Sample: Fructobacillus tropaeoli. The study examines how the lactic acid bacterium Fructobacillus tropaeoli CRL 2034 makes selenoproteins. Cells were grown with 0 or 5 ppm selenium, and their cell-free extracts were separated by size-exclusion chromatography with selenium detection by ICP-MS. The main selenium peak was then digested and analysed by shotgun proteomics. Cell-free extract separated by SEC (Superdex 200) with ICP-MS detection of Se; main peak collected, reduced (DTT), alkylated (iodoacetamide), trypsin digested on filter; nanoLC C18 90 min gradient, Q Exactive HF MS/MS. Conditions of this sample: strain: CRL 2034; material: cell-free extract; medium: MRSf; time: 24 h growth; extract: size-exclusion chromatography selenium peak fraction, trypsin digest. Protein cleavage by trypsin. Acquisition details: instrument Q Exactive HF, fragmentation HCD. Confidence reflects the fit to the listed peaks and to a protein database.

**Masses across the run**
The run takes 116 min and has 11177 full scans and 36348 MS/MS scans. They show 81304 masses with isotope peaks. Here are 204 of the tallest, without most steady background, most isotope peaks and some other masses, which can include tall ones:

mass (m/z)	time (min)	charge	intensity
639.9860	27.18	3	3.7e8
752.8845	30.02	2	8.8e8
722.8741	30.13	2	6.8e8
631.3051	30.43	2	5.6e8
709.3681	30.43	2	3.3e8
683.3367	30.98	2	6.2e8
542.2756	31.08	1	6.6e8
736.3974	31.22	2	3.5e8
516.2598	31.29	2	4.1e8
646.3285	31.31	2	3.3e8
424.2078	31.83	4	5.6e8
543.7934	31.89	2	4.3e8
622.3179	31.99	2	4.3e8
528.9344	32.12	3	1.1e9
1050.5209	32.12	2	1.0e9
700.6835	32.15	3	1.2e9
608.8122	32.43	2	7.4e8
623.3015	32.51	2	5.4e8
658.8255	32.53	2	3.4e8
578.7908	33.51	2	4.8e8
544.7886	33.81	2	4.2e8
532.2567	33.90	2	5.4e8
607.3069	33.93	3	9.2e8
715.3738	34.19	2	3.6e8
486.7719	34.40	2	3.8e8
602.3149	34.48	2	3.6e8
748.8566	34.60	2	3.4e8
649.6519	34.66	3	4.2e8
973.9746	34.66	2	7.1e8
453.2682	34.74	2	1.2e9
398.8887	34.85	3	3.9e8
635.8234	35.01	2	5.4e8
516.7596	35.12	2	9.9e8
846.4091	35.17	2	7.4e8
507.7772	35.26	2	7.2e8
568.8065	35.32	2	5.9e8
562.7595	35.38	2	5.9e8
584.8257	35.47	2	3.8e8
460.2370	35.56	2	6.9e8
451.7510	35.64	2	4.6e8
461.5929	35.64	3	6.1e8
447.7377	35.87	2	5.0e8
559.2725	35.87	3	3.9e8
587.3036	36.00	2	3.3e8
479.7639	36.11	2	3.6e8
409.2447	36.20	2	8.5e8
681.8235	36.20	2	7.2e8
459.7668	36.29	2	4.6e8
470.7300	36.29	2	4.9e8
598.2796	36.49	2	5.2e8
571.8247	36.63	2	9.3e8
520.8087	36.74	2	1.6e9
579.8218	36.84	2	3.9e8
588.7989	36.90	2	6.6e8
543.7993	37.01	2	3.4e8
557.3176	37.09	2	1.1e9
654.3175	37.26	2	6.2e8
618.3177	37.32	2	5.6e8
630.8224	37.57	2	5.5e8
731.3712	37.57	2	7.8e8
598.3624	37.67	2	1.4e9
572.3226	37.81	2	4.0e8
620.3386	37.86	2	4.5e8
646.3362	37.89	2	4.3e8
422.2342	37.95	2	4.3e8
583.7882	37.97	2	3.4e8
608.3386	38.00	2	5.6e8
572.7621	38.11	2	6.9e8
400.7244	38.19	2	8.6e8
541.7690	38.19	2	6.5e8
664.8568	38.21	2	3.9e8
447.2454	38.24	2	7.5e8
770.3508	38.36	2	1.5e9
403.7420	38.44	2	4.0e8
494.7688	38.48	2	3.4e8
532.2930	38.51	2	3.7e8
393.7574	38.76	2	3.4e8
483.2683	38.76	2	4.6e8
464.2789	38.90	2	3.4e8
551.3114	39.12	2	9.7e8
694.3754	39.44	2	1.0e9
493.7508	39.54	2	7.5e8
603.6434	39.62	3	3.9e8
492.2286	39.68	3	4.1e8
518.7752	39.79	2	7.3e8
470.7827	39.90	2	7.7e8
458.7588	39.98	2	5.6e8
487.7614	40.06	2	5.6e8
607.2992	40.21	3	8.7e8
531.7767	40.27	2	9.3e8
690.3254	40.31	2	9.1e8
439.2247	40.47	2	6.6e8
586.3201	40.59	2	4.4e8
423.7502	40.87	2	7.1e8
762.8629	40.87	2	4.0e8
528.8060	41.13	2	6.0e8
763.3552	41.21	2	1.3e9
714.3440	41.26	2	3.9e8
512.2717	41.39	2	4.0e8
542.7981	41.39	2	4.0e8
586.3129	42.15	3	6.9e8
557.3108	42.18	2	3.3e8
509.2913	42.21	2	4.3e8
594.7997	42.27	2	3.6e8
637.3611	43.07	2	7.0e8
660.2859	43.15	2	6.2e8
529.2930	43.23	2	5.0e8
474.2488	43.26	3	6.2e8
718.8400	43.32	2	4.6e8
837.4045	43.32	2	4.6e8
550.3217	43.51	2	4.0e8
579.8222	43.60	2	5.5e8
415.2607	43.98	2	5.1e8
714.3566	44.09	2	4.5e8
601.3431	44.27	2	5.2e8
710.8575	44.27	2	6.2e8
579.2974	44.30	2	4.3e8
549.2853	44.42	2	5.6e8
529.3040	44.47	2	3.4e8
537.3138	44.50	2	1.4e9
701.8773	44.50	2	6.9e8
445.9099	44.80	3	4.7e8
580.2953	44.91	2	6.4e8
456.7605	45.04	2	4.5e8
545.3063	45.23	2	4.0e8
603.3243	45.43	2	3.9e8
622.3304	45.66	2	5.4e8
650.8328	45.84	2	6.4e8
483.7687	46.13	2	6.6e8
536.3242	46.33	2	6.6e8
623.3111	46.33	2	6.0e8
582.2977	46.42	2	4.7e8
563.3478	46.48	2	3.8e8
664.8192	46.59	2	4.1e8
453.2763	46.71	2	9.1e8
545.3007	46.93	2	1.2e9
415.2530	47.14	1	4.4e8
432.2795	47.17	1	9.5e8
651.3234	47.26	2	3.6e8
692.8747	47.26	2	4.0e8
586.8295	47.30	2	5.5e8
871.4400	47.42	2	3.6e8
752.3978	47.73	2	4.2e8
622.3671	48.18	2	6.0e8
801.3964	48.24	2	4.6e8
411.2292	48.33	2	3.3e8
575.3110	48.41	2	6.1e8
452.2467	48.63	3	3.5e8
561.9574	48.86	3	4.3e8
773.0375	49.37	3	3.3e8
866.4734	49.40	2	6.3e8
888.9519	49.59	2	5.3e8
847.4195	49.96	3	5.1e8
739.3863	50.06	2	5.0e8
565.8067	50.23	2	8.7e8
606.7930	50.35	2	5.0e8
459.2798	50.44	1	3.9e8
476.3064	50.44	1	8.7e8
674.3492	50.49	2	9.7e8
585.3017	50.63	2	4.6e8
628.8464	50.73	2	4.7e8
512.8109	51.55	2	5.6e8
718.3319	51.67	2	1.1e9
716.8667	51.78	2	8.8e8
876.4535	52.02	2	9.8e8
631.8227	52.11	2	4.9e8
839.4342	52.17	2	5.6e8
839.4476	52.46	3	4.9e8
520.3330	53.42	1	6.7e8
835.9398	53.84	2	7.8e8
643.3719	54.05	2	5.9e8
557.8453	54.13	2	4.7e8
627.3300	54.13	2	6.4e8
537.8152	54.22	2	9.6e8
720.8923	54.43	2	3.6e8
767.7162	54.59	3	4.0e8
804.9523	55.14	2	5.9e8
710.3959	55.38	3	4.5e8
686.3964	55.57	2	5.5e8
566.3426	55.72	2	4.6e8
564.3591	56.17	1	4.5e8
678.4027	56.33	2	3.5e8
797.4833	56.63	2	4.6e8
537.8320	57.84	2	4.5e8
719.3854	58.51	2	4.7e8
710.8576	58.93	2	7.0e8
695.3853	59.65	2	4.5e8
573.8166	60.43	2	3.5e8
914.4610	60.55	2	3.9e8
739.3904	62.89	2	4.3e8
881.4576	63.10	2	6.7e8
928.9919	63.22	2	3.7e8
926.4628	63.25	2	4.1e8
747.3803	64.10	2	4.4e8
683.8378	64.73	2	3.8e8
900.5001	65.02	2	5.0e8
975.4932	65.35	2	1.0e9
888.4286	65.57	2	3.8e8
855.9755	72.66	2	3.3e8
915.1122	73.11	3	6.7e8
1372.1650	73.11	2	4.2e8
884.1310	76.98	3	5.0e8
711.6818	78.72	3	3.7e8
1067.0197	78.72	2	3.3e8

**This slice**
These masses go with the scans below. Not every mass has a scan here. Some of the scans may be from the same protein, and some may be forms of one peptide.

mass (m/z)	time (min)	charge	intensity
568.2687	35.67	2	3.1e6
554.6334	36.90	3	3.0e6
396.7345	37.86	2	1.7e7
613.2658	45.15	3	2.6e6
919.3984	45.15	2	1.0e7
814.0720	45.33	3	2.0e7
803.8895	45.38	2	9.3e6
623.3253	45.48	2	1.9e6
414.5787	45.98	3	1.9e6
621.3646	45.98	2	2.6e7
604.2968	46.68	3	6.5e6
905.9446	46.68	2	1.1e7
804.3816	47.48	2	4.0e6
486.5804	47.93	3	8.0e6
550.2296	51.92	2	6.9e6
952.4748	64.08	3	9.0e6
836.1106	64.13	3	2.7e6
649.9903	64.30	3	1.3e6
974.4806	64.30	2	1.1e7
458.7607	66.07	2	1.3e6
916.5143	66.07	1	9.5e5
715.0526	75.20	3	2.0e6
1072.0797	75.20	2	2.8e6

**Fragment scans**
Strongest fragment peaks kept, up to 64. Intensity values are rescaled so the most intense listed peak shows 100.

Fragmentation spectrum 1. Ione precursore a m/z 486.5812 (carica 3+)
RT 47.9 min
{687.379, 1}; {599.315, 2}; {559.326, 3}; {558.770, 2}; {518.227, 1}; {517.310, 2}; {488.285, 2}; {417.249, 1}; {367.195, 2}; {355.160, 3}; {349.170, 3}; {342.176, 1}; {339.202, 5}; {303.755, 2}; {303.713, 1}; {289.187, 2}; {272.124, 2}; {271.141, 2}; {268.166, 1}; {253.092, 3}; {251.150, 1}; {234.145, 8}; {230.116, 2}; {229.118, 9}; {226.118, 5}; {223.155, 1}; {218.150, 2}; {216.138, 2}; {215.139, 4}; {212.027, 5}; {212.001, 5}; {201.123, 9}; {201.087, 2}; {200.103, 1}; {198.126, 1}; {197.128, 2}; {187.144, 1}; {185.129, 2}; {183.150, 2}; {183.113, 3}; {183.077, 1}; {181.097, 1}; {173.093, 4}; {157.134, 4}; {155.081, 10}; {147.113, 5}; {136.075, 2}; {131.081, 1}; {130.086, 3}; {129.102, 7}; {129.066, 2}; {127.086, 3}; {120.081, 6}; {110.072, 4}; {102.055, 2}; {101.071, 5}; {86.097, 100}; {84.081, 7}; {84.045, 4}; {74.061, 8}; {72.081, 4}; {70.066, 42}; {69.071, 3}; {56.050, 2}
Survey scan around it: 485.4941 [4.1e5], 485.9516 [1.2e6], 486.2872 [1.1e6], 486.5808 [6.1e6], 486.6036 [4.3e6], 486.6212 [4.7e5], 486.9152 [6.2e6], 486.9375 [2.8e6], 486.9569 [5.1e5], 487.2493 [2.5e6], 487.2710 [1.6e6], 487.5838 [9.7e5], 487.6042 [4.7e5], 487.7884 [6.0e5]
Peak assignments: 147.113: y1 +K, 74.061: y1^2, 234.145: y2 +S, 349.170: y3 +D, 599.315: y5 +LH, 558.770: y10^2, 229.118: b2 +LD, 129.102: y1-H2O, 130.086: y1-NH3, 201.123: a2, 101.071: internal-GA-CO, 127.086: internal-PG-CO, 129.066: internal-GA, 155.081: internal-PG, 173.093: internal-AE-CO, 183.077: internal-AE-H2O, 201.087: internal-AE, 223.155: internal-LH-CO, 226.118: internal-PGA, 251.150: internal-LH, 253.092: internal-HD, 268.166: internal-IPG, 339.202: internal-IPGA, 355.160: internal-PGAE, 518.227: internal-PGAEY, 70.066: immonium P, 84.045: immonium E-H2O, 84.081: immonium K-NH3, 86.097: immonium L/I, 102.055: immonium E, 110.072: immonium H, 136.075: immonium Y
Proposed peptide: LDIPGAEYLHDSK (99%)
Protein: Dihydrolipoamide dehydrogenase (E3) component of pyruvate/2-oxoglutarate dehydrogenase complex or glutathione oxidoreductase (Lpd) (R53137_KAKDMLNK_00851, A0ABN9YWU9)

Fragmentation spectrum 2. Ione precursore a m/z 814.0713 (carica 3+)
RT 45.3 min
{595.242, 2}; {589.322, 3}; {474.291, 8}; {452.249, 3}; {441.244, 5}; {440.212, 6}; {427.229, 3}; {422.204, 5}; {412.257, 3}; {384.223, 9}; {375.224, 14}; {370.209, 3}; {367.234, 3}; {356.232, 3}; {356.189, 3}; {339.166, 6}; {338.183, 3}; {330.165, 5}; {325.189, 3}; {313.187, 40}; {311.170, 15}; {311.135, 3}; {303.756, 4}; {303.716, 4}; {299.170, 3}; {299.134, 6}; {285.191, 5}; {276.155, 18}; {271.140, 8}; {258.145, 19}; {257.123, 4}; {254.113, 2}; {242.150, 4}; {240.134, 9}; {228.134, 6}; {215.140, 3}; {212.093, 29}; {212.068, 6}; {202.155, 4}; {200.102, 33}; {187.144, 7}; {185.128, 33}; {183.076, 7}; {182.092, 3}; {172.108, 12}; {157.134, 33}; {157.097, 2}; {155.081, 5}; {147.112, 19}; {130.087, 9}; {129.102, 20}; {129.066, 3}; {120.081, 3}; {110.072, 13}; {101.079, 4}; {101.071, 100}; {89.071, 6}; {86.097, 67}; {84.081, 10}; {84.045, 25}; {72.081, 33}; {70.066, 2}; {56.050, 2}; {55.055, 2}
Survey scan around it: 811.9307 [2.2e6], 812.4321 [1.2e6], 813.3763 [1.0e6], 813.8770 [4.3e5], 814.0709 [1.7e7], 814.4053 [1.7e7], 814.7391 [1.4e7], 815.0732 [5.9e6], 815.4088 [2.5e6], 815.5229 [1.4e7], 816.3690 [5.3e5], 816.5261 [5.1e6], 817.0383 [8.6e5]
Peak assignments: 147.112: y1 +K, 276.155: y2 +E, 375.224: y3 +V, 474.291: y4 +V, 589.322: y5 +D, 185.128: b2 +LA, 313.187: b3 +Q, 384.223: b4 +A, 441.244: b5 +G, 129.102: y1-H2O, 130.087: y1-NH3, 258.145: y2-H2O, 157.134: a2, 285.191: a3, 129.066: internal-AG, 157.097: internal-GV, 172.108: internal-AQ-CO, 187.144: internal-TL-CO, 200.102: internal-AQ, 215.140: internal-TL, 228.134: internal-AGV, 257.123: internal-QAG, 271.140: internal-AQA, 330.165: internal-TLD, 356.189: internal-QAGV, 70.066: immonium P, 72.081: immonium V, 84.045: immonium E-H2O, 84.081: immonium K-NH3, 86.097: immonium L/I, 101.071: immonium Q, 110.072: immonium H
Proposed peptide: LAQAGVTLDEAAAHPDQYDVVEK (90%)
Protein: Dihydrolipoamide dehydrogenase (E3) component of pyruvate/2-oxoglutarate dehydrogenase complex or glutathione oxidoreductase (Lpd) (R53137_KAKDMLNK_00851, A0ABN9YWU9)

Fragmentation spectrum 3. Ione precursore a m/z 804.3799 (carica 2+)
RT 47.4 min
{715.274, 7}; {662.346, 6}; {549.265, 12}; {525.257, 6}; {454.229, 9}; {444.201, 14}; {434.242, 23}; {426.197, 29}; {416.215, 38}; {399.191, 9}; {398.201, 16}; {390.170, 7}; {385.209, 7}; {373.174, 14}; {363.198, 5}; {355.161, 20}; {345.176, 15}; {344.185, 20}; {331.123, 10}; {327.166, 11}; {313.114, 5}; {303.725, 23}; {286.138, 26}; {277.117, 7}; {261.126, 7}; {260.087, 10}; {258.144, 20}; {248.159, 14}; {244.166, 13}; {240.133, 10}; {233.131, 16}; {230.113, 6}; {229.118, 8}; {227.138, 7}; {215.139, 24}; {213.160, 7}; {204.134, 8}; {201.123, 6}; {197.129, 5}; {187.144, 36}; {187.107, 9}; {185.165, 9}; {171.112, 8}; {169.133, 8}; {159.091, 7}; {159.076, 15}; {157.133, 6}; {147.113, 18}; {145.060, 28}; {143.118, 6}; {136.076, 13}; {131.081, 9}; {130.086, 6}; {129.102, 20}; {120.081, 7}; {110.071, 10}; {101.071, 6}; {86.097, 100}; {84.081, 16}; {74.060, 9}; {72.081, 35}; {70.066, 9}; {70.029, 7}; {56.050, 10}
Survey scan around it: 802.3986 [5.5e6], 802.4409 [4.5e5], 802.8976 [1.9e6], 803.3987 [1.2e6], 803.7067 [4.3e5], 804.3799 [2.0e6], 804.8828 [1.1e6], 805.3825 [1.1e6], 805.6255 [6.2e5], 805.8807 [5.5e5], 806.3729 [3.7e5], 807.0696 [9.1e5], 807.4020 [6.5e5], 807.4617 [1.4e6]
Peak assignments: 147.113: y1 +K, 248.159: y2 +T, 434.242: y3 +W, 549.265: y4 +D, 662.346: y5 +I, 159.076: b2 +AS, 331.123: b4 +N[Deamidated]G, 129.102: y1-H2O, 130.086: y1-NH3, 313.114: b4-H2O, 426.197: b5-H2O, 131.081: a2, 260.087: internal-SN[Deamidated]G, 286.138: internal-N[Deamidated]GI, 385.209: internal-N[Deamidated]GIV, 72.081: immonium V, 74.060: immonium T, 84.081: immonium K-NH3, 86.097: immonium L/I, 159.091: immonium W
Proposed peptide: ASN[Deamidated]GIVSGSGDIDWTK (98%)
Protein: Dihydrolipoamide dehydrogenase (E3) component of pyruvate/2-oxoglutarate dehydrogenase complex or glutathione oxidoreductase (Lpd) (R53137_KAKDMLNK_00851, A0ABN9YWU9)

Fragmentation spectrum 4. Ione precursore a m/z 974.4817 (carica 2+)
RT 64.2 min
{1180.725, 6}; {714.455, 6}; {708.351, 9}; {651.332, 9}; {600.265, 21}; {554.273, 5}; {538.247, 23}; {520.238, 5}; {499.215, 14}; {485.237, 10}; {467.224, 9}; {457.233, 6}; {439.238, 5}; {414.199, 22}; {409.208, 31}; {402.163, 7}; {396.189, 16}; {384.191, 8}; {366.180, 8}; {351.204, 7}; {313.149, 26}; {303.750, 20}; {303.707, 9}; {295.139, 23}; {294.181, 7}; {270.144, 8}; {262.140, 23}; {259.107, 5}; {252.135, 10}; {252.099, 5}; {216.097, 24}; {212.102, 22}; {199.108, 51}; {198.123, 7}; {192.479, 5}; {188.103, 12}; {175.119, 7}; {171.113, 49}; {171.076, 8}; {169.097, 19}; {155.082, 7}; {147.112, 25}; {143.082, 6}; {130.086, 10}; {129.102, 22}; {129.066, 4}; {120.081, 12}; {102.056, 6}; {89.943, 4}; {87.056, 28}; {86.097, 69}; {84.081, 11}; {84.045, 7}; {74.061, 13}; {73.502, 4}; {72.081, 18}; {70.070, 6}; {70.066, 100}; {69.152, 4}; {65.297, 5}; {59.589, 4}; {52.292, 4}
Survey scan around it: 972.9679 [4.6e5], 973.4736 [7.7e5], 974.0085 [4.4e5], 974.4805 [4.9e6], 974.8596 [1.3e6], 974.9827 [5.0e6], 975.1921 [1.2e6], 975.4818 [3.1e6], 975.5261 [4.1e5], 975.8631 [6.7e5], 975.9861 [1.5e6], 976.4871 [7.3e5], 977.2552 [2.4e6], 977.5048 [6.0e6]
Peak assignments: 147.112: y1 +K, 262.140: y2 +D, 409.208: y3 +F, 538.247: y4 +E, 651.332: y5 +I, 708.351: y6 +G, 199.108: b2 +TP, 313.149: b3 +N, 414.199: b4 +T, 485.237: b5 +A, 600.265: b6 +D, 129.102: y1-H2O, 130.086: y1-NH3, 520.238: y4-H2O, 295.139: b3-H2O, 396.189: b4-H2O, 467.224: b5-H2O, 74.061: a1, 171.113: a2, 188.103: internal-NT-CO, 212.102: internal-PN, 216.097: internal-NT, 402.163: internal-NTAD, 499.215: internal-PNTAD, 70.066: immonium P, 84.045: immonium E-H2O, 84.081: immonium K-NH3, 86.097: immonium L/I, 87.056: immonium N, 102.056: immonium E, 120.081: immonium F
Proposed peptide: TPNTADLGLEDLGIEFDK (99%)
Protein: Dihydrolipoamide dehydrogenase (E3) component of pyruvate/2-oxoglutarate dehydrogenase complex or glutathione oxidoreductase (Lpd) (R53137_KAKDMLNK_00851, A0ABN9YWU9)

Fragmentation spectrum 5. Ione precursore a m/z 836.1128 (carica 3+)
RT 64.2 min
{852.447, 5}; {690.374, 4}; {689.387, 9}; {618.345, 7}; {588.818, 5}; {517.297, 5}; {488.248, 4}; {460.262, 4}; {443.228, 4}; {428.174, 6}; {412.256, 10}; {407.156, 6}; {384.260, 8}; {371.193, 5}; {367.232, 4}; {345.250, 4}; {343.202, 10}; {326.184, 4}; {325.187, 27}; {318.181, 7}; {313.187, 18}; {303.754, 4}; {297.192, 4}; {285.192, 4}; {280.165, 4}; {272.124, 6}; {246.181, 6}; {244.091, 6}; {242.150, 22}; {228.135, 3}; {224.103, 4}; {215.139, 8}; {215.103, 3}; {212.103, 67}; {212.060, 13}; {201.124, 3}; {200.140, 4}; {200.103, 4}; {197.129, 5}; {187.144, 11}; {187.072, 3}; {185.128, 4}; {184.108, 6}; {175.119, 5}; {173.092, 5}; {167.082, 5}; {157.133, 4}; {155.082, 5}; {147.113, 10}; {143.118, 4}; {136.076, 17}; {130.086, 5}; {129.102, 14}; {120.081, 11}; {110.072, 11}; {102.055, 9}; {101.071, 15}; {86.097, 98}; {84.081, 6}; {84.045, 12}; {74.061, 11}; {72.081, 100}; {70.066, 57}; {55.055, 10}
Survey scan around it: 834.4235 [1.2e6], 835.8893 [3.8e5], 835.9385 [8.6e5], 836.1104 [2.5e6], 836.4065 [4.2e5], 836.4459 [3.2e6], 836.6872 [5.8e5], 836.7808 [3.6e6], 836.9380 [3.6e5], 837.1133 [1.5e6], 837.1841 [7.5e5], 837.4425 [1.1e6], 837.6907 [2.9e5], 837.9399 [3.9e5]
Peak assignments: 147.113: y1 +K, 74.061: y1^2, 246.181: y2 +V, 345.250: y3 +V, 517.297: y5 +GD, 618.345: y6 +T, 689.387: y7 +A, 852.447: y8 +Y, 588.818: y11^2 +PNI, 242.150: b3 +AGI, 313.187: b4 +A, 412.256: b5 +V, 129.102: y1-H2O, 130.086: y1-NH3, 101.071: a2, 285.192: a4, 384.260: a5, 155.082: internal-TA-H2O, 157.133: internal-IA-CO, 173.092: internal-TA, 184.108: internal-PN-CO, 185.128: internal-IA, 197.129: internal-VP, 200.140: internal-NI-CO, 212.103: internal-PN, 215.103: internal-DV, 228.135: internal-NI, 244.091: internal-NE, 272.124: internal-GDV, 325.187: internal-PNI, 371.193: internal-GDVV, 407.156: internal-NEY, 488.248: internal-PNIY, 70.066: immonium P, 72.081: immonium V, 84.045: immonium E-H2O, 84.081: immonium K-NH3, 86.097: immonium L/I, 102.055: immonium E, 136.076: immonium Y
Proposed peptide: AGIAVNEYLQTAVPNIYATGDVVK (90%)
Protein: Dihydrolipoamide dehydrogenase (E3) component of pyruvate/2-oxoglutarate dehydrogenase complex or glutathione oxidoreductase (Lpd) (R53137_KAKDMLNK_00851, A0ABN9YWU9)

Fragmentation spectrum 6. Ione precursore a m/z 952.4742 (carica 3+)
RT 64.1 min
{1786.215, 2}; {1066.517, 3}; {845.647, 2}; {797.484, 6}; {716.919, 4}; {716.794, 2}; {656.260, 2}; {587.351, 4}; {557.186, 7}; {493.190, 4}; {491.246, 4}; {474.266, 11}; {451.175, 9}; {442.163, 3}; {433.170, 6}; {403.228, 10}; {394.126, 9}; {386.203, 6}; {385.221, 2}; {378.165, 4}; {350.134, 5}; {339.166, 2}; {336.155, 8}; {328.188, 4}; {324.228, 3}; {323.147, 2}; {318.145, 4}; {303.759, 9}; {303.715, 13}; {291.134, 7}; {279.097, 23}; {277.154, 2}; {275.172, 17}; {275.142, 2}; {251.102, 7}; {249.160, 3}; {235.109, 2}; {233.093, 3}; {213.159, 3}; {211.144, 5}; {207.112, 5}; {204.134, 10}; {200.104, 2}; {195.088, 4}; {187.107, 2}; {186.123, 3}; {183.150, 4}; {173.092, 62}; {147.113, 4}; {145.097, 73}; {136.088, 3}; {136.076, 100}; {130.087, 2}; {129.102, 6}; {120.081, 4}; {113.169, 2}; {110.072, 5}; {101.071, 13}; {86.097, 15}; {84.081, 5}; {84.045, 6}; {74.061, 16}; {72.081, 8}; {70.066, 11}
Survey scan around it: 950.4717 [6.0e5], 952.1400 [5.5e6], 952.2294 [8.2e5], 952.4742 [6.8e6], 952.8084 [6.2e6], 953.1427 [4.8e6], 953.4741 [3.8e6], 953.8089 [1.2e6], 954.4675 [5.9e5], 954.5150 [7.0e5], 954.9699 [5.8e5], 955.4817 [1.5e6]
Peak assignments: 147.113: y1 +K, 74.061: y1^2, 204.134: y2 +G, 275.172: y3 +A, 403.228: y4 +Q, 474.266: y5 +A, 587.351: y6 +L, 797.484: y8 +PL, 173.092: b2 +TA, 336.155: b3 +Y, 129.102: y1-H2O, 130.087: y1-NH3, 186.123: y2-H2O, 187.107: y2-NH3, 385.221: y4-H2O, 386.203: y4-NH3, 318.145: b3-H2O, 433.170: b4-H2O, 145.097: a2, 183.150: internal-PL-CO, 195.088: internal-GH, 200.104: internal-AQ, 207.112: internal-AY-CO, 211.144: internal-PL, 213.159: internal-VL, 235.109: internal-AY, 249.160: internal-LY-CO, 251.102: internal-YD-CO, 277.154: internal-LY, 279.097: internal-YD, 323.147: internal-GAGH, 324.228: internal-PLL, 328.188: internal-DVL, 350.134: internal-AYD, 378.165: internal-YDV, 394.126: internal-DYD, 442.163: internal-YDY, 493.190: internal-DYDV, 557.186: internal-YDYD, 70.066: immonium P, 72.081: immonium V, 84.045: immonium Q-NH3, 84.081: immonium K-NH3, 86.097: immonium L/I, 101.071: immonium Q, 110.072: immonium H, 120.081: immonium F, 136.076: immonium Y
Proposed peptide: TAYDYDVLYLGAGHGAFDGAPLLAQAGK with an M+1 precursor (90%)
Protein: Dihydrolipoamide dehydrogenase (E3) component of pyruvate/2-oxoglutarate dehydrogenase complex or glutathione oxidoreductase (Lpd) (R53137_KAKDMLNK_00851, A0ABN9YWU9)

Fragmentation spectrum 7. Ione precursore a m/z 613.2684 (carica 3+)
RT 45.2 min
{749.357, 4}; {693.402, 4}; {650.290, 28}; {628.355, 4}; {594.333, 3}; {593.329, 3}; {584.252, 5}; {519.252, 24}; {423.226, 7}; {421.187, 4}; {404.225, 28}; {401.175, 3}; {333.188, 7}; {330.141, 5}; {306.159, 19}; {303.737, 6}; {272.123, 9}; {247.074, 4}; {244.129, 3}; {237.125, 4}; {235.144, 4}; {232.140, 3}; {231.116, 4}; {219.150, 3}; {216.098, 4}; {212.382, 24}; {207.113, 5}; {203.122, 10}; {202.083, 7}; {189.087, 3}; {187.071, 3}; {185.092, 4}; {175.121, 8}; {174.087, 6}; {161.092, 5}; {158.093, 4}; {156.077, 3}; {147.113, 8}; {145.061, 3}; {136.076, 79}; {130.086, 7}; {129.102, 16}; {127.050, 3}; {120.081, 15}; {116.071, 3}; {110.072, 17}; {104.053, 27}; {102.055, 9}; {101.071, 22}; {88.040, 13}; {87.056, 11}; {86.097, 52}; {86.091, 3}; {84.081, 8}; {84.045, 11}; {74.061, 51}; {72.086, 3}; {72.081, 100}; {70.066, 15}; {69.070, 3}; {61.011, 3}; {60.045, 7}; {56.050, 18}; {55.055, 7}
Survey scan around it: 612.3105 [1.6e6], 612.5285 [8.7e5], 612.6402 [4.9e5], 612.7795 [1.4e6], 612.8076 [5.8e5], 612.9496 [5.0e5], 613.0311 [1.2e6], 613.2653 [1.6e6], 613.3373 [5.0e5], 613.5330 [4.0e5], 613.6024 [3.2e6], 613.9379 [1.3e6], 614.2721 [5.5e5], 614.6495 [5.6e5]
Peak assignments: 175.121: y1 +R, 232.140: y2 +G, 333.188: y3 +T, 404.225: y4 +A, 519.252: y5 +D, 650.290: y6 +M, 749.357: y7 +V, 189.087: b2 +TS, 158.093: y1-NH3, 272.123: b3-H2O, 74.061: a1, 161.092: a2, 187.071: internal-AD, 203.122: internal-VM-CO, 231.116: internal-VM, 247.074: internal-MD, 60.045: immonium S, 72.081: immonium V, 84.045: immonium E-H2O, 88.040: immonium D, 102.055: immonium E, 104.053: immonium M, 136.076: immonium Y
Proposed peptide: TSTGTYEADYVMDATGR (99%)
Protein: Dihydrolipoamide dehydrogenase (E3) component of pyruvate/2-oxoglutarate dehydrogenase complex or glutathione oxidoreductase (Lpd) (R53137_KAKDMLNK_00851, A0ABN9YWU9)
Apparently also in the isolation window: NSQAMVAVFEK, charge 2, m/z 612.31; its peaks: 147.113: y1, 202.083: b2, 330.141: b3, 401.175: b4, 423.226: y3, 593.329: y5

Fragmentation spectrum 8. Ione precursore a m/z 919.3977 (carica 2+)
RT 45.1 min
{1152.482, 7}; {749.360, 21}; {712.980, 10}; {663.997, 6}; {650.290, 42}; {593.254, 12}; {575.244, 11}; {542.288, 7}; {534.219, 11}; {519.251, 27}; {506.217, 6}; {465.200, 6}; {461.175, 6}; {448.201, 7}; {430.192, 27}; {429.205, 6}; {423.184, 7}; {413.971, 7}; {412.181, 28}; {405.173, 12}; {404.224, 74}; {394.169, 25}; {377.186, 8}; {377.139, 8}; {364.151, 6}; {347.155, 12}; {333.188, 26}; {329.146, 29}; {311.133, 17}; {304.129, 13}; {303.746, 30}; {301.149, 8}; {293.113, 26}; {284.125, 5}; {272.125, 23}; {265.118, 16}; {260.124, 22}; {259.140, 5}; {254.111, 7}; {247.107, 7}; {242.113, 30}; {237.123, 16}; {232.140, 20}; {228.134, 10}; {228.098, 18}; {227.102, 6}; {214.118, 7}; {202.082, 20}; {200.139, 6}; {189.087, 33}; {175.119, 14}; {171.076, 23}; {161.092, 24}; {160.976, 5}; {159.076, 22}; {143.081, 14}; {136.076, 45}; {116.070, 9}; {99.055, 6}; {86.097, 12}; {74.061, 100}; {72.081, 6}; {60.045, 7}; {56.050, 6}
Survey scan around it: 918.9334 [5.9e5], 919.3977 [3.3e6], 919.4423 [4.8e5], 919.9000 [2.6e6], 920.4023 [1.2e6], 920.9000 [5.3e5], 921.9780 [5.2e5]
The same neutral mass as scan 7, at another charge and at about the same time. The peaks in common include scan 7's b2, y1, y2, y3, y4, y5, y6 and y7.
Peak assignments: 175.119: y1 +R, 232.140: y2 +G, 333.188: y3 +T, 404.224: y4 +A, 519.251: y5 +D, 650.290: y6 +M, 749.360: y7 +V, 189.087: b2 +TS, 347.155: b4 +TG, 448.201: b5 +T, 171.076: b2-H2O, 272.125: b3-H2O, 329.146: b4-H2O, 430.192: b5-H2O, 593.254: b6-H2O, 74.061: a1, 161.092: a2, 159.076: internal-TG, 237.123: internal-TY-CO, 242.113: internal-TGT-H2O, 247.107: internal-TY-H2O, 260.124: internal-TGT, 265.118: internal-TY, 293.113: internal-YE, 364.151: internal-YEA, 423.184: internal-TGTY, 465.200: internal-TYEA, 60.045: immonium S, 72.081: immonium V, 136.076: immonium Y
Proposed peptide: TSTGTYEADYVMDATGR (99%)
Protein: Dihydrolipoamide dehydrogenase (E3) component of pyruvate/2-oxoglutarate dehydrogenase complex or glutathione oxidoreductase (Lpd) (R53137_KAKDMLNK_00851, A0ABN9YWU9)

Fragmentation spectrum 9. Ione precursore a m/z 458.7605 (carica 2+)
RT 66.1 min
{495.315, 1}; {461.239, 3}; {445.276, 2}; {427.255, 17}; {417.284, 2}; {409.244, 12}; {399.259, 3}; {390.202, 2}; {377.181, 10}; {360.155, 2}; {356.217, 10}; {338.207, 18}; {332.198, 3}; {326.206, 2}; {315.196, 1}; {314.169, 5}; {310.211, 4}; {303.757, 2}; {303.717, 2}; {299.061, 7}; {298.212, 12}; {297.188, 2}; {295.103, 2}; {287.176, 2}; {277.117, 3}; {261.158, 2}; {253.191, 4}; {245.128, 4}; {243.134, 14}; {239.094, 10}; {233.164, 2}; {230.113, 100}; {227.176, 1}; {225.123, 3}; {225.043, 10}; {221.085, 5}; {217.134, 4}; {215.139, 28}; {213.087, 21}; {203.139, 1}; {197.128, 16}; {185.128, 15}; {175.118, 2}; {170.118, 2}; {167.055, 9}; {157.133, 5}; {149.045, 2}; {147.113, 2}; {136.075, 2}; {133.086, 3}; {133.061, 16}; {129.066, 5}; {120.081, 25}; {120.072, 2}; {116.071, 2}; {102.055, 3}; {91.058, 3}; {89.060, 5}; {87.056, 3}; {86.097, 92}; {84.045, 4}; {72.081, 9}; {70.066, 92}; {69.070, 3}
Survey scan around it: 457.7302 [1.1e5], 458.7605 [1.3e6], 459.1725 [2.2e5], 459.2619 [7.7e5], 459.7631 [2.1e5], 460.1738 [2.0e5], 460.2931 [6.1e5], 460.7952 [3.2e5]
Peak assignments: 133.061: y1 +N, 230.113: y2 +P, 377.181: y3 +F, 243.134: b2 +EI, 356.217: b3 +I, 427.255: b4 +A, 213.087: y2-NH3, 360.155: y3-NH3, 225.123: b2-H2O, 338.207: b3-H2O, 409.244: b4-H2O, 102.055: a1, 215.139: a2, 399.259: a4, 157.133: internal-IA-CO, 185.128: internal-IA, 217.134: internal-FP-CO, 227.176: internal-II, 233.164: internal-IF-CO, 245.128: internal-FP, 261.158: internal-IF, 298.212: internal-IIA, 332.198: internal-AIF, 70.066: immonium P, 84.045: immonium E-H2O, 86.097: immonium L/I, 87.056: immonium N, 120.081: immonium F
Proposed peptide: EIIAIFPN (99%)
Protein: Dihydrolipoamide dehydrogenase (E3) component of pyruvate/2-oxoglutarate dehydrogenase complex or glutathione oxidoreductase (Lpd) (R53137_KAKDMLNK_00851, A0ABN9YWU9)

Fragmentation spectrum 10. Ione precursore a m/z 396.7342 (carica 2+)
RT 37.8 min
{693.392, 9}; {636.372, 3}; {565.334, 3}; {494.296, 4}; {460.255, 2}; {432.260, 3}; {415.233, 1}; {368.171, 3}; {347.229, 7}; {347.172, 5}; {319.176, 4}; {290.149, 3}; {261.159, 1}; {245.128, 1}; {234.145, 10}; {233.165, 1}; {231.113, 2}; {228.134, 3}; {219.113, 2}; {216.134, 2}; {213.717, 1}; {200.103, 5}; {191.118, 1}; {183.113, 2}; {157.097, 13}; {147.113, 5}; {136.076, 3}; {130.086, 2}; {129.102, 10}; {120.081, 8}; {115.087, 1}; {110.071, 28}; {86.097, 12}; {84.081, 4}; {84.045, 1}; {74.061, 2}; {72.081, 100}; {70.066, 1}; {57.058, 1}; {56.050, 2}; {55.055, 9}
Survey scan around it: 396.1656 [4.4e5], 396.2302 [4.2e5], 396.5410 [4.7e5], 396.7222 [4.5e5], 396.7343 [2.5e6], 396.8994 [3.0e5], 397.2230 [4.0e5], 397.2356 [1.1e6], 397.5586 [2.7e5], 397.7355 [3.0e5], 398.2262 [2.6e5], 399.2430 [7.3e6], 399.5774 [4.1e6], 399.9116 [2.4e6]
Peak assignments: none
Proposed peptide: no confident match

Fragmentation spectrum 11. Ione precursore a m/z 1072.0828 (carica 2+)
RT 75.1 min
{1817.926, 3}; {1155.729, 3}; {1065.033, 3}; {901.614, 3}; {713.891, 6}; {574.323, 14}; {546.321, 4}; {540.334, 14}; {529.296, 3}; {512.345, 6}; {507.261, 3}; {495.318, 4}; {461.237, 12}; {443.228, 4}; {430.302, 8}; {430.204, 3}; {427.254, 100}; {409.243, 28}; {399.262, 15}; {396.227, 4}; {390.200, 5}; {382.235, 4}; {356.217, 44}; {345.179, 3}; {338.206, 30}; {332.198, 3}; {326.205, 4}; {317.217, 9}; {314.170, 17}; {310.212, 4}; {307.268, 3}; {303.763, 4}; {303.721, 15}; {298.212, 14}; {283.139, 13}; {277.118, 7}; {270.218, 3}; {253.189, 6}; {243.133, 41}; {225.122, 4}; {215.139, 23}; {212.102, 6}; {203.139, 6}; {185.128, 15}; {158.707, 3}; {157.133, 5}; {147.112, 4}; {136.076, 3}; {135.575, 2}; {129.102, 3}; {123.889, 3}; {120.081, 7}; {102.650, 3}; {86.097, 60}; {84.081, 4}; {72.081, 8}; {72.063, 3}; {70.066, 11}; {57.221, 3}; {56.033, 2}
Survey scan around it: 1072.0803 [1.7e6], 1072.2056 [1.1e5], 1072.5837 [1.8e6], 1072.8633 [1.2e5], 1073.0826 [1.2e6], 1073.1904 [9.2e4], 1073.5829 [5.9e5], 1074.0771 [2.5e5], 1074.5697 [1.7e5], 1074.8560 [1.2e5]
Relative to scan 9, this peptide measures about 1226.64 Da heavier. Recurring here: scan 9's b2, b3 and b4.
Peak assignments: 147.112: y1 +K, 317.217: y3 +GI, 430.302: y4 +L, 243.133: b2 +EI, 356.217: b3 +I, 427.254: b4 +A, 540.334: b5 +I, 129.102: y1-H2O, 225.122: b2-H2O, 338.206: b3-H2O, 409.243: b4-H2O, 215.139: a2, 399.262: a4, 512.345: a5, 157.133: internal-IA-CO, 185.128: internal-IA, 212.102: internal-PN, 283.139: internal-PNA, 298.212: internal-IIA, 332.198: internal-AIF, 396.227: internal-PNAI, 430.204: internal-FPNA, 70.066: immonium P, 84.081: immonium K-NH3, 86.097: immonium L/I, 120.081: immonium F
Proposed peptide: EIIAIFPNAIQGGMEELGIK (90%)
Protein: Dihydrolipoamide dehydrogenase (E3) component of pyruvate/2-oxoglutarate dehydrogenase complex or glutathione oxidoreductase (Lpd) (R53137_KAKDMLNK_00851, A0ABN9YWU9)

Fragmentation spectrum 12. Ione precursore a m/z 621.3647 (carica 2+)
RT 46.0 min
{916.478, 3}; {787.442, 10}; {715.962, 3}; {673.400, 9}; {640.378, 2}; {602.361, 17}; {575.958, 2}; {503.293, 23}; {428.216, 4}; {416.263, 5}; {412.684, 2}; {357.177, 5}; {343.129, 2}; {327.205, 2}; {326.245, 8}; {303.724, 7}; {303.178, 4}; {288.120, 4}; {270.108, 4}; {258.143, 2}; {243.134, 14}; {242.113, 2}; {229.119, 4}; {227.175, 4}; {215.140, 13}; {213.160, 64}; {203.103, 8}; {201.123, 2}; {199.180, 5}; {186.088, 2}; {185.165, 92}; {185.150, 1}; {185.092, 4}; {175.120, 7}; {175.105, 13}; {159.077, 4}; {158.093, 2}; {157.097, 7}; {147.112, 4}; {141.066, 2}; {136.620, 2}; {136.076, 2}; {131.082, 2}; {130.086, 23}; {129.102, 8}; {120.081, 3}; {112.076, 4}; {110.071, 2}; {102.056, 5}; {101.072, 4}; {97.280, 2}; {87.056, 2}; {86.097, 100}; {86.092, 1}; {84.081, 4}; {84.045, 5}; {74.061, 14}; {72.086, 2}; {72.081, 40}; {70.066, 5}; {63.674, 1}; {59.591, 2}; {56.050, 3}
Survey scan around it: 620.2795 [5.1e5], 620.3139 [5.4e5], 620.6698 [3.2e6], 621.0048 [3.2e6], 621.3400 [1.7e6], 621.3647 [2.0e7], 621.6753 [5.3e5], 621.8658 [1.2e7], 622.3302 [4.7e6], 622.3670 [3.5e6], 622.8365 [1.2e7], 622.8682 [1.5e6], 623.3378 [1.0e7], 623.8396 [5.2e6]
Peak assignments: 175.120: y1 +R, 303.178: y2 +Q, 416.263: y3 +L, 503.293: y4 +S, 602.361: y5 +V, 673.400: y6 +A, 787.442: y7 +N, 916.478: y8 +E, 213.160: b2 +VI, 326.245: b3 +L, 158.093: y1-NH3, 185.165: a2, 186.088: internal-NA, 199.180: internal-IL-CO, 201.123: internal-SL, 215.140: internal-LE-CO, 227.175: internal-IL, 243.134: internal-LE, 258.143: internal-AVS, 357.177: internal-LEN, 428.216: internal-LENA, 72.081: immonium V, 84.045: immonium E-H2O, 86.097: immonium L/I, 87.056: immonium N, 101.072: immonium Q, 102.056: immonium E
Proposed peptide: VILENAVSLQR (99%)
Protein: Dihydrolipoamide dehydrogenase (E3) component of pyruvate/2-oxoglutarate dehydrogenase complex or glutathione oxidoreductase (Lpd) (R53137_KAKDMLNK_00851, A0ABN9YWU9)

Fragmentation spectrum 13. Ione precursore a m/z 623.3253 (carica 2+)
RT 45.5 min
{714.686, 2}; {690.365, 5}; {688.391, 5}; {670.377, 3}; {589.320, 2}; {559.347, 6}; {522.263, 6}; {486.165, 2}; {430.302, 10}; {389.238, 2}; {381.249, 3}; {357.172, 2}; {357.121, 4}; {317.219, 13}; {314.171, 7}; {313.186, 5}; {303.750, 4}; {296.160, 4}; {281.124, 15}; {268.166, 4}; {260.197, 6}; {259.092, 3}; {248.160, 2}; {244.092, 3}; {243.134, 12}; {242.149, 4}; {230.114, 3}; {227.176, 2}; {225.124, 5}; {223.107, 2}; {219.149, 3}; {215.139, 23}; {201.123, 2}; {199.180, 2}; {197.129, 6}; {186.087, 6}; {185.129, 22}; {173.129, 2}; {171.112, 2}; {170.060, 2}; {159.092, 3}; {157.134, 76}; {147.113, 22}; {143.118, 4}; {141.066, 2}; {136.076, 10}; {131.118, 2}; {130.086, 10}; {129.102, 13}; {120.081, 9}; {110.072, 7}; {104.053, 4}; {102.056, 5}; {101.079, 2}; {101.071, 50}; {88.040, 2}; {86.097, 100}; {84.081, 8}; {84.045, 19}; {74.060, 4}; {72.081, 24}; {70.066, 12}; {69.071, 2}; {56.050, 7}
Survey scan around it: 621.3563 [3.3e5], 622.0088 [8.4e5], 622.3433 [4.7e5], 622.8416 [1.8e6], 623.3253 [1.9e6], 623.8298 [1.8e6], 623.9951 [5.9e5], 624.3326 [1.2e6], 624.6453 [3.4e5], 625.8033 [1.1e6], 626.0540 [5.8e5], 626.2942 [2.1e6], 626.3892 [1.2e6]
Relative to scan 11, the neutral mass is about 897.51 Da lighter. Shared peaks include scan 11's y1, y3 and y4.
Peak assignments: 147.113: y1 +K, 260.197: y2 +I, 317.219: y3 +G, 430.302: y4 +L, 559.347: y5 +E, 688.391: y6 +E, 185.129: b2 +AI, 313.186: b3 +Q, 129.102: y1-H2O, 130.086: y1-NH3, 670.377: y6-H2O, 522.263: y10-H2O^2, 296.160: b3-NH3, 157.134: a2, 143.118: internal-LG-CO, 171.112: internal-LG, 186.087: internal-QG, 215.139: internal-EL-CO, 225.124: internal-EL-H2O, 242.149: internal-IQ, 243.134: internal-EL, 259.092: internal-EE, 84.045: immonium E-H2O, 84.081: immonium K-NH3, 86.097: immonium L/I, 101.071: immonium Q, 102.056: immonium E, 104.053: immonium M
Proposed peptide: AIQGGMEELGIK (90%)
Protein: Dihydrolipoamide dehydrogenase (E3) component of pyruvate/2-oxoglutarate dehydrogenase complex or glutathione oxidoreductase (Lpd) (R53137_KAKDMLNK_00851, A0ABN9YWU9)

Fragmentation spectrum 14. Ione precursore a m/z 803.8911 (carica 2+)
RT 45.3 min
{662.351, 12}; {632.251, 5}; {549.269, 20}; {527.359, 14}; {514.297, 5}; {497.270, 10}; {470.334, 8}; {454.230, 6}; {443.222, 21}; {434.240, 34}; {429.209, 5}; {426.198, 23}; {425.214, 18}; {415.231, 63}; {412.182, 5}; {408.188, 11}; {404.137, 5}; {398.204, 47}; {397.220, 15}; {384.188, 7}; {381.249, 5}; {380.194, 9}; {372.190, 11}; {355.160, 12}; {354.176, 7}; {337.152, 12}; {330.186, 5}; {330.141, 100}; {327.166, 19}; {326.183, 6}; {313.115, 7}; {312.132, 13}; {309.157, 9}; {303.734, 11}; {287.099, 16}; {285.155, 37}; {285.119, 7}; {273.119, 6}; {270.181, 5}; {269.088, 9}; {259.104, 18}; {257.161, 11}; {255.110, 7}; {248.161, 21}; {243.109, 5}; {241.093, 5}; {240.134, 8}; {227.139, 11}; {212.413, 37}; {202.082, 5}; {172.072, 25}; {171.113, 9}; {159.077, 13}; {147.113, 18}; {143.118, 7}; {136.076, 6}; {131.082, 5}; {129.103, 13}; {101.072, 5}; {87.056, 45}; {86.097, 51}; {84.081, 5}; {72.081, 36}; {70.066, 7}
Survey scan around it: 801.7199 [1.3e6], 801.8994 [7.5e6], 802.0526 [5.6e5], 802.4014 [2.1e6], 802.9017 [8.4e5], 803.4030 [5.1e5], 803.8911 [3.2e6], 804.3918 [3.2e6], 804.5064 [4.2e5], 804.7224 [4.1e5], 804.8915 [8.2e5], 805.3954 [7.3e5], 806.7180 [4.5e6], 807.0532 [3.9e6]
Compared with scan 3, the neutral mass is about 0.98 Da lighter. Recurring here: scan 3's b2, y1, y2, y3, y4 and y5. Shifted by that mass: scan 3's b4 to 330.141.
Peak assignments: 147.113: y1 +K, 248.161: y2 +T, 434.240: y3 +W, 549.269: y4 +D, 662.351: y5 +I, 159.077: b2 +AS, 273.119: b3 +N, 330.141: b4 +G, 443.222: b5 +I, 129.103: y1-H2O, 255.110: b3-H2O, 312.132: b4-H2O, 313.115: b4-NH3, 425.214: b5-H2O, 426.198: b5-NH3, 131.082: a2, 415.231: a5, 202.082: internal-GSG, 241.093: internal-SNG-H2O, 259.104: internal-SNG, 270.181: internal-GIV, 285.155: internal-NGI, 372.190: internal-SNGI, 72.081: immonium V, 84.081: immonium K-NH3, 86.097: immonium L/I, 87.056: immonium N
Proposed peptide: ASNGIVSGSGDIDWTK (99%)
Protein: Dihydrolipoamide dehydrogenase (E3) component of pyruvate/2-oxoglutarate dehydrogenase complex or glutathione oxidoreductase (Lpd) (R53137_KAKDMLNK_00851, A0ABN9YWU9)

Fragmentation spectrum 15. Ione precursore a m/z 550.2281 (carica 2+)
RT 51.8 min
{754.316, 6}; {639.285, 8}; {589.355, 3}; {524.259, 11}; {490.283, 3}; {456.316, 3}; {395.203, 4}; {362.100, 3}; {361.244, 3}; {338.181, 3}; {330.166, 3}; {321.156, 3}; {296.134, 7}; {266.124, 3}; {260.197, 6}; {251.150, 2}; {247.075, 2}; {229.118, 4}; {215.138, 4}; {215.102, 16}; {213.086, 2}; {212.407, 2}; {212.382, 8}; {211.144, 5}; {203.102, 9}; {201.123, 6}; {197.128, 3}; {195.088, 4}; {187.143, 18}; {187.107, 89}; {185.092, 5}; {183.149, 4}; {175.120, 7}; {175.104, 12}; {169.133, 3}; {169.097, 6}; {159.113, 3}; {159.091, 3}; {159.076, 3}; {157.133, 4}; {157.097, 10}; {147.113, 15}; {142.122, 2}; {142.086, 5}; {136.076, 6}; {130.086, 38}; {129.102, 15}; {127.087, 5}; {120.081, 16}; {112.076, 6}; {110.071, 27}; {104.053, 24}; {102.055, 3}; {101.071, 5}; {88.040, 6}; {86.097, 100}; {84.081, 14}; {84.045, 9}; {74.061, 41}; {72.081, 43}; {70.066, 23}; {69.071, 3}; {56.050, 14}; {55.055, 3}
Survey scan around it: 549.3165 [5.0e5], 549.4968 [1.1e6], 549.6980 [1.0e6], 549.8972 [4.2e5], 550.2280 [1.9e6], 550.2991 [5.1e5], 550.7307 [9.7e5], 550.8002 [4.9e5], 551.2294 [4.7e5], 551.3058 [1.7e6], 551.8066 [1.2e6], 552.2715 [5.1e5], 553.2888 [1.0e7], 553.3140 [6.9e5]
Peak assignments: 175.120: y1 +R, 338.181: y2 +Y, 524.259: y3 +W, 639.285: y4 +D, 754.316: y5 +D, 215.102: b2 +DV, 321.156: y2-NH3, 88.040: a1, 187.107: a2, 362.100: internal-MDD, 72.081: immonium V, 104.053: immonium M, 136.076: immonium Y, 159.091: immonium W
Proposed peptide: DVMDDWYR (99%)
Protein: Dihydrolipoamide dehydrogenase (E3) component of pyruvate/2-oxoglutarate dehydrogenase complex or glutathione oxidoreductase (Lpd) (R53137_KAKDMLNK_00851, A0ABN9YWU9)

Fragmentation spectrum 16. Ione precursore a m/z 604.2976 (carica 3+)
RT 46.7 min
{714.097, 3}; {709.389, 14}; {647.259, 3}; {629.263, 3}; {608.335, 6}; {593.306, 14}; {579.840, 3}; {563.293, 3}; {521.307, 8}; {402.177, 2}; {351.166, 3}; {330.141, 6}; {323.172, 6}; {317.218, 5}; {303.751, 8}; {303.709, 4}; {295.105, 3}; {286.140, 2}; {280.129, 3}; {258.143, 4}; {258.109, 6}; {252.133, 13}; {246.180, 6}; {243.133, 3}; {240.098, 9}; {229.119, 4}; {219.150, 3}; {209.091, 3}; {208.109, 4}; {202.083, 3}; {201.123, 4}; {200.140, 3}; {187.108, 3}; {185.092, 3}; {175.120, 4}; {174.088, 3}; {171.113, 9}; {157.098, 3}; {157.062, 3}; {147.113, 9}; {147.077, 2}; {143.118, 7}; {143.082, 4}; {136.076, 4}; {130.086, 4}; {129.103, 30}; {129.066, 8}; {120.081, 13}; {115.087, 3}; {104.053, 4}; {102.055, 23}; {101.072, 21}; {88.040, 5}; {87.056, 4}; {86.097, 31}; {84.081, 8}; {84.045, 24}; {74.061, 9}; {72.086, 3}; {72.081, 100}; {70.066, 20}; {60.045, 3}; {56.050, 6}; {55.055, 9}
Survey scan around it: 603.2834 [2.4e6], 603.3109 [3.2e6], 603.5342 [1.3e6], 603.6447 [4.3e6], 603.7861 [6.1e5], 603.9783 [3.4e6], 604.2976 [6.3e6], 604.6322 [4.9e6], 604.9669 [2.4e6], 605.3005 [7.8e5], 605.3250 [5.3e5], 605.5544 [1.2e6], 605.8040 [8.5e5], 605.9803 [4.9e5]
Peak assignments: 147.113: y1 +K, 74.061: y1^2, 246.180: y2 +V, 317.218: y3 +A, 521.307: y5 +GF, 608.335: y6 +S, 709.389: y7 +T, 202.083: b2 +NS, 330.141: b3 +Q, 647.259: b6 +TES, 129.103: y1-H2O, 130.086: y1-NH3, 629.263: b6-H2O, 87.056: a1, 174.088: a2, 60.045: immonium S, 72.081: immonium V, 84.045: immonium E-H2O, 84.081: immonium K-NH3, 101.072: immonium Q, 102.055: immonium E, 120.081: immonium F
Proposed peptide: NSQTESVEQVTSGFAVK (99%)
Protein: Dihydrolipoamide dehydrogenase (E3) component of pyruvate/2-oxoglutarate dehydrogenase complex or glutathione oxidoreductase (Lpd) (R53137_KAKDMLNK_00851, A0ABN9YWU9)

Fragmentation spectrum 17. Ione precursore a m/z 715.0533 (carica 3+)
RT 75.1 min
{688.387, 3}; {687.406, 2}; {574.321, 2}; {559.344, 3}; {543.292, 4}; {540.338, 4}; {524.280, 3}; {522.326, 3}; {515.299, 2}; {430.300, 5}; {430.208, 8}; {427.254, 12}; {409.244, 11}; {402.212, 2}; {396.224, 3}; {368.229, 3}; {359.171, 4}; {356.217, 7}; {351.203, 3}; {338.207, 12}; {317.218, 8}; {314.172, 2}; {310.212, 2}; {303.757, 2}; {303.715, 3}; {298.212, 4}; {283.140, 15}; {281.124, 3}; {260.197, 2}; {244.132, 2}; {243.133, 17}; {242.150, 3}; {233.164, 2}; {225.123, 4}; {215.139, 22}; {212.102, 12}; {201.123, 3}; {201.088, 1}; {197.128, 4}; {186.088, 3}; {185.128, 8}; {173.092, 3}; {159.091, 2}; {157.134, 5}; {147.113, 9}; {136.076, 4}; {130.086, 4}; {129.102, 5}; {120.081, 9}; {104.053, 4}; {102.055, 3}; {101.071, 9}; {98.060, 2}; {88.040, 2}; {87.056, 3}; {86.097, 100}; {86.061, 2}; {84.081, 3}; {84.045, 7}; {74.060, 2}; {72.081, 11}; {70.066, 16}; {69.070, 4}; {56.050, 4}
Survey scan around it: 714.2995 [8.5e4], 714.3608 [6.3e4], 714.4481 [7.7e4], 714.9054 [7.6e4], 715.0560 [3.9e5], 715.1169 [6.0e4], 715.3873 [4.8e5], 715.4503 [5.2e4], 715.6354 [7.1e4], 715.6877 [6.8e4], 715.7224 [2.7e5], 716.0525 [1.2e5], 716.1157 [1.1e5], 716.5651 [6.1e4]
The same neutral mass as scan 11, at another charge and at about the same time. Shared peaks include scan 11's b2, b3, b4, b5, y1, y3 and y4.
Peak assignments: 147.113: y1 +K, 74.060: y1^2, 260.197: y2 +I, 317.218: y3 +G, 430.300: y4 +L, 559.344: y5 +E, 688.387: y6 +E, 243.133: b2 +EI, 356.217: b3 +I, 427.254: b4 +A, 540.338: b5 +I, 687.406: b6 +F, 129.102: y1-H2O, 130.086: y1-NH3, 225.123: b2-H2O, 338.207: b3-H2O, 409.244: b4-H2O, 522.326: b5-H2O, 102.055: a1, 215.139: a2, 157.134: internal-IA-CO, 185.128: internal-IA, 186.088: internal-NA, 212.102: internal-PN, 242.150: internal-IQ, 283.140: internal-PNA, 298.212: internal-IIA, 359.171: internal-FPN, 396.224: internal-PNAI, 430.208: internal-FPNA, 524.280: internal-PNAIQ, 70.066: immonium P, 84.045: immonium E-H2O, 84.081: immonium K-NH3, 86.097: immonium L/I, 87.056: immonium N, 101.071: immonium Q, 104.053: immonium M, 120.081: immonium F
Proposed peptide: EIIAIFPNAIQGGMEELGIK (99%)
Protein: Dihydrolipoamide dehydrogenase (E3) component of pyruvate/2-oxoglutarate dehydrogenase complex or glutathione oxidoreductase (Lpd) (R53137_KAKDMLNK_00851, A0ABN9YWU9)

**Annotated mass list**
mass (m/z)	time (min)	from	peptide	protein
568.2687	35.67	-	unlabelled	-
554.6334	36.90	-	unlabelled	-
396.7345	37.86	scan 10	unlabelled	-
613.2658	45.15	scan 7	TSTGTYEADYVMDATGR	Dihydrolipoamide dehydrogenase (E3) component of pyruvate/2-oxoglutarate dehydrogenase complex or glutathione oxidoreductase (Lpd) (A0ABN9YWU9)
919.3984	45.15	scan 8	TSTGTYEADYVMDATGR	Dihydrolipoamide dehydrogenase (E3) component of pyruvate/2-oxoglutarate dehydrogenase complex or glutathione oxidoreductase (Lpd) (A0ABN9YWU9)
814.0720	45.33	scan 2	LAQAGVTLDEAAAHPDQYDVVEK	Dihydrolipoamide dehydrogenase (E3) component of pyruvate/2-oxoglutarate dehydrogenase complex or glutathione oxidoreductase (Lpd) (A0ABN9YWU9)
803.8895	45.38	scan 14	ASNGIVSGSGDIDWTK	Dihydrolipoamide dehydrogenase (E3) component of pyruvate/2-oxoglutarate dehydrogenase complex or glutathione oxidoreductase (Lpd) (A0ABN9YWU9)
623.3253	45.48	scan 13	AIQGGMEELGIK	Dihydrolipoamide dehydrogenase (E3) component of pyruvate/2-oxoglutarate dehydrogenase complex or glutathione oxidoreductase (Lpd) (A0ABN9YWU9)
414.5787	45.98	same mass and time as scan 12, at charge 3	VILENAVSLQR	Dihydrolipoamide dehydrogenase (E3) component of pyruvate/2-oxoglutarate dehydrogenase complex or glutathione oxidoreductase (Lpd) (A0ABN9YWU9)
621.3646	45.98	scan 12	VILENAVSLQR	Dihydrolipoamide dehydrogenase (E3) component of pyruvate/2-oxoglutarate dehydrogenase complex or glutathione oxidoreductase (Lpd) (A0ABN9YWU9)
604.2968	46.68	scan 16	NSQTESVEQVTSGFAVK	Dihydrolipoamide dehydrogenase (E3) component of pyruvate/2-oxoglutarate dehydrogenase complex or glutathione oxidoreductase (Lpd) (A0ABN9YWU9)
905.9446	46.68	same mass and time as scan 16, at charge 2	NSQTESVEQVTSGFAVK	Dihydrolipoamide dehydrogenase (E3) component of pyruvate/2-oxoglutarate dehydrogenase complex or glutathione oxidoreductase (Lpd) (A0ABN9YWU9)
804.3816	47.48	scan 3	ASN[Deamidated]GIVSGSGDIDWTK	Dihydrolipoamide dehydrogenase (E3) component of pyruvate/2-oxoglutarate dehydrogenase complex or glutathione oxidoreductase (Lpd) (A0ABN9YWU9)
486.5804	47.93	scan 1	LDIPGAEYLHDSK	Dihydrolipoamide dehydrogenase (E3) component of pyruvate/2-oxoglutarate dehydrogenase complex or glutathione oxidoreductase (Lpd) (A0ABN9YWU9)
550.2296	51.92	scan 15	DVMDDWYR	Dihydrolipoamide dehydrogenase (E3) component of pyruvate/2-oxoglutarate dehydrogenase complex or glutathione oxidoreductase (Lpd) (A0ABN9YWU9)
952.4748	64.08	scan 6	TAYDYDVLYLGAGHGAFDGAPLLAQAGK with an M+1 precursor	Dihydrolipoamide dehydrogenase (E3) component of pyruvate/2-oxoglutarate dehydrogenase complex or glutathione oxidoreductase (Lpd) (A0ABN9YWU9)
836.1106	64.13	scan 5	AGIAVNEYLQTAVPNIYATGDVVK	Dihydrolipoamide dehydrogenase (E3) component of pyruvate/2-oxoglutarate dehydrogenase complex or glutathione oxidoreductase (Lpd) (A0ABN9YWU9)
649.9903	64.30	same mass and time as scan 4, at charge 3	TPNTADLGLEDLGIEFDK	Dihydrolipoamide dehydrogenase (E3) component of pyruvate/2-oxoglutarate dehydrogenase complex or glutathione oxidoreductase (Lpd) (A0ABN9YWU9)
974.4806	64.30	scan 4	TPNTADLGLEDLGIEFDK	Dihydrolipoamide dehydrogenase (E3) component of pyruvate/2-oxoglutarate dehydrogenase complex or glutathione oxidoreductase (Lpd) (A0ABN9YWU9)
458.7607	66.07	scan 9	EIIAIFPN	Dihydrolipoamide dehydrogenase (E3) component of pyruvate/2-oxoglutarate dehydrogenase complex or glutathione oxidoreductase (Lpd) (A0ABN9YWU9)
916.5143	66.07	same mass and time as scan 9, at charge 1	EIIAIFPN	Dihydrolipoamide dehydrogenase (E3) component of pyruvate/2-oxoglutarate dehydrogenase complex or glutathione oxidoreductase (Lpd) (A0ABN9YWU9)
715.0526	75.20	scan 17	EIIAIFPNAIQGGMEELGIK	Dihydrolipoamide dehydrogenase (E3) component of pyruvate/2-oxoglutarate dehydrogenase complex or glutathione oxidoreductase (Lpd) (A0ABN9YWU9)
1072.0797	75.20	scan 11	EIIAIFPNAIQGGMEELGIK	Dihydrolipoamide dehydrogenase (E3) component of pyruvate/2-oxoglutarate dehydrogenase complex or glutathione oxidoreductase (Lpd) (A0ABN9YWU9)

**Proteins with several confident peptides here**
- Scans 1, 2, 3, 4, 5, 6, 7, 8, 9, 11, 12, 13, 14, 15, 16 and 17: 13 peptides of Dihydrolipoamide dehydrogenase (E3) component of pyruvate/2-oxoglutarate dehydrogenase complex or glutathione oxidoreductase (Lpd) (R53137_KAKDMLNK_00851, A0ABN9YWU9). These scans cover residues 2-29, 52-62, 66-81, 88-107, 144-156, 226-301 and 345-375 of its 444 residues.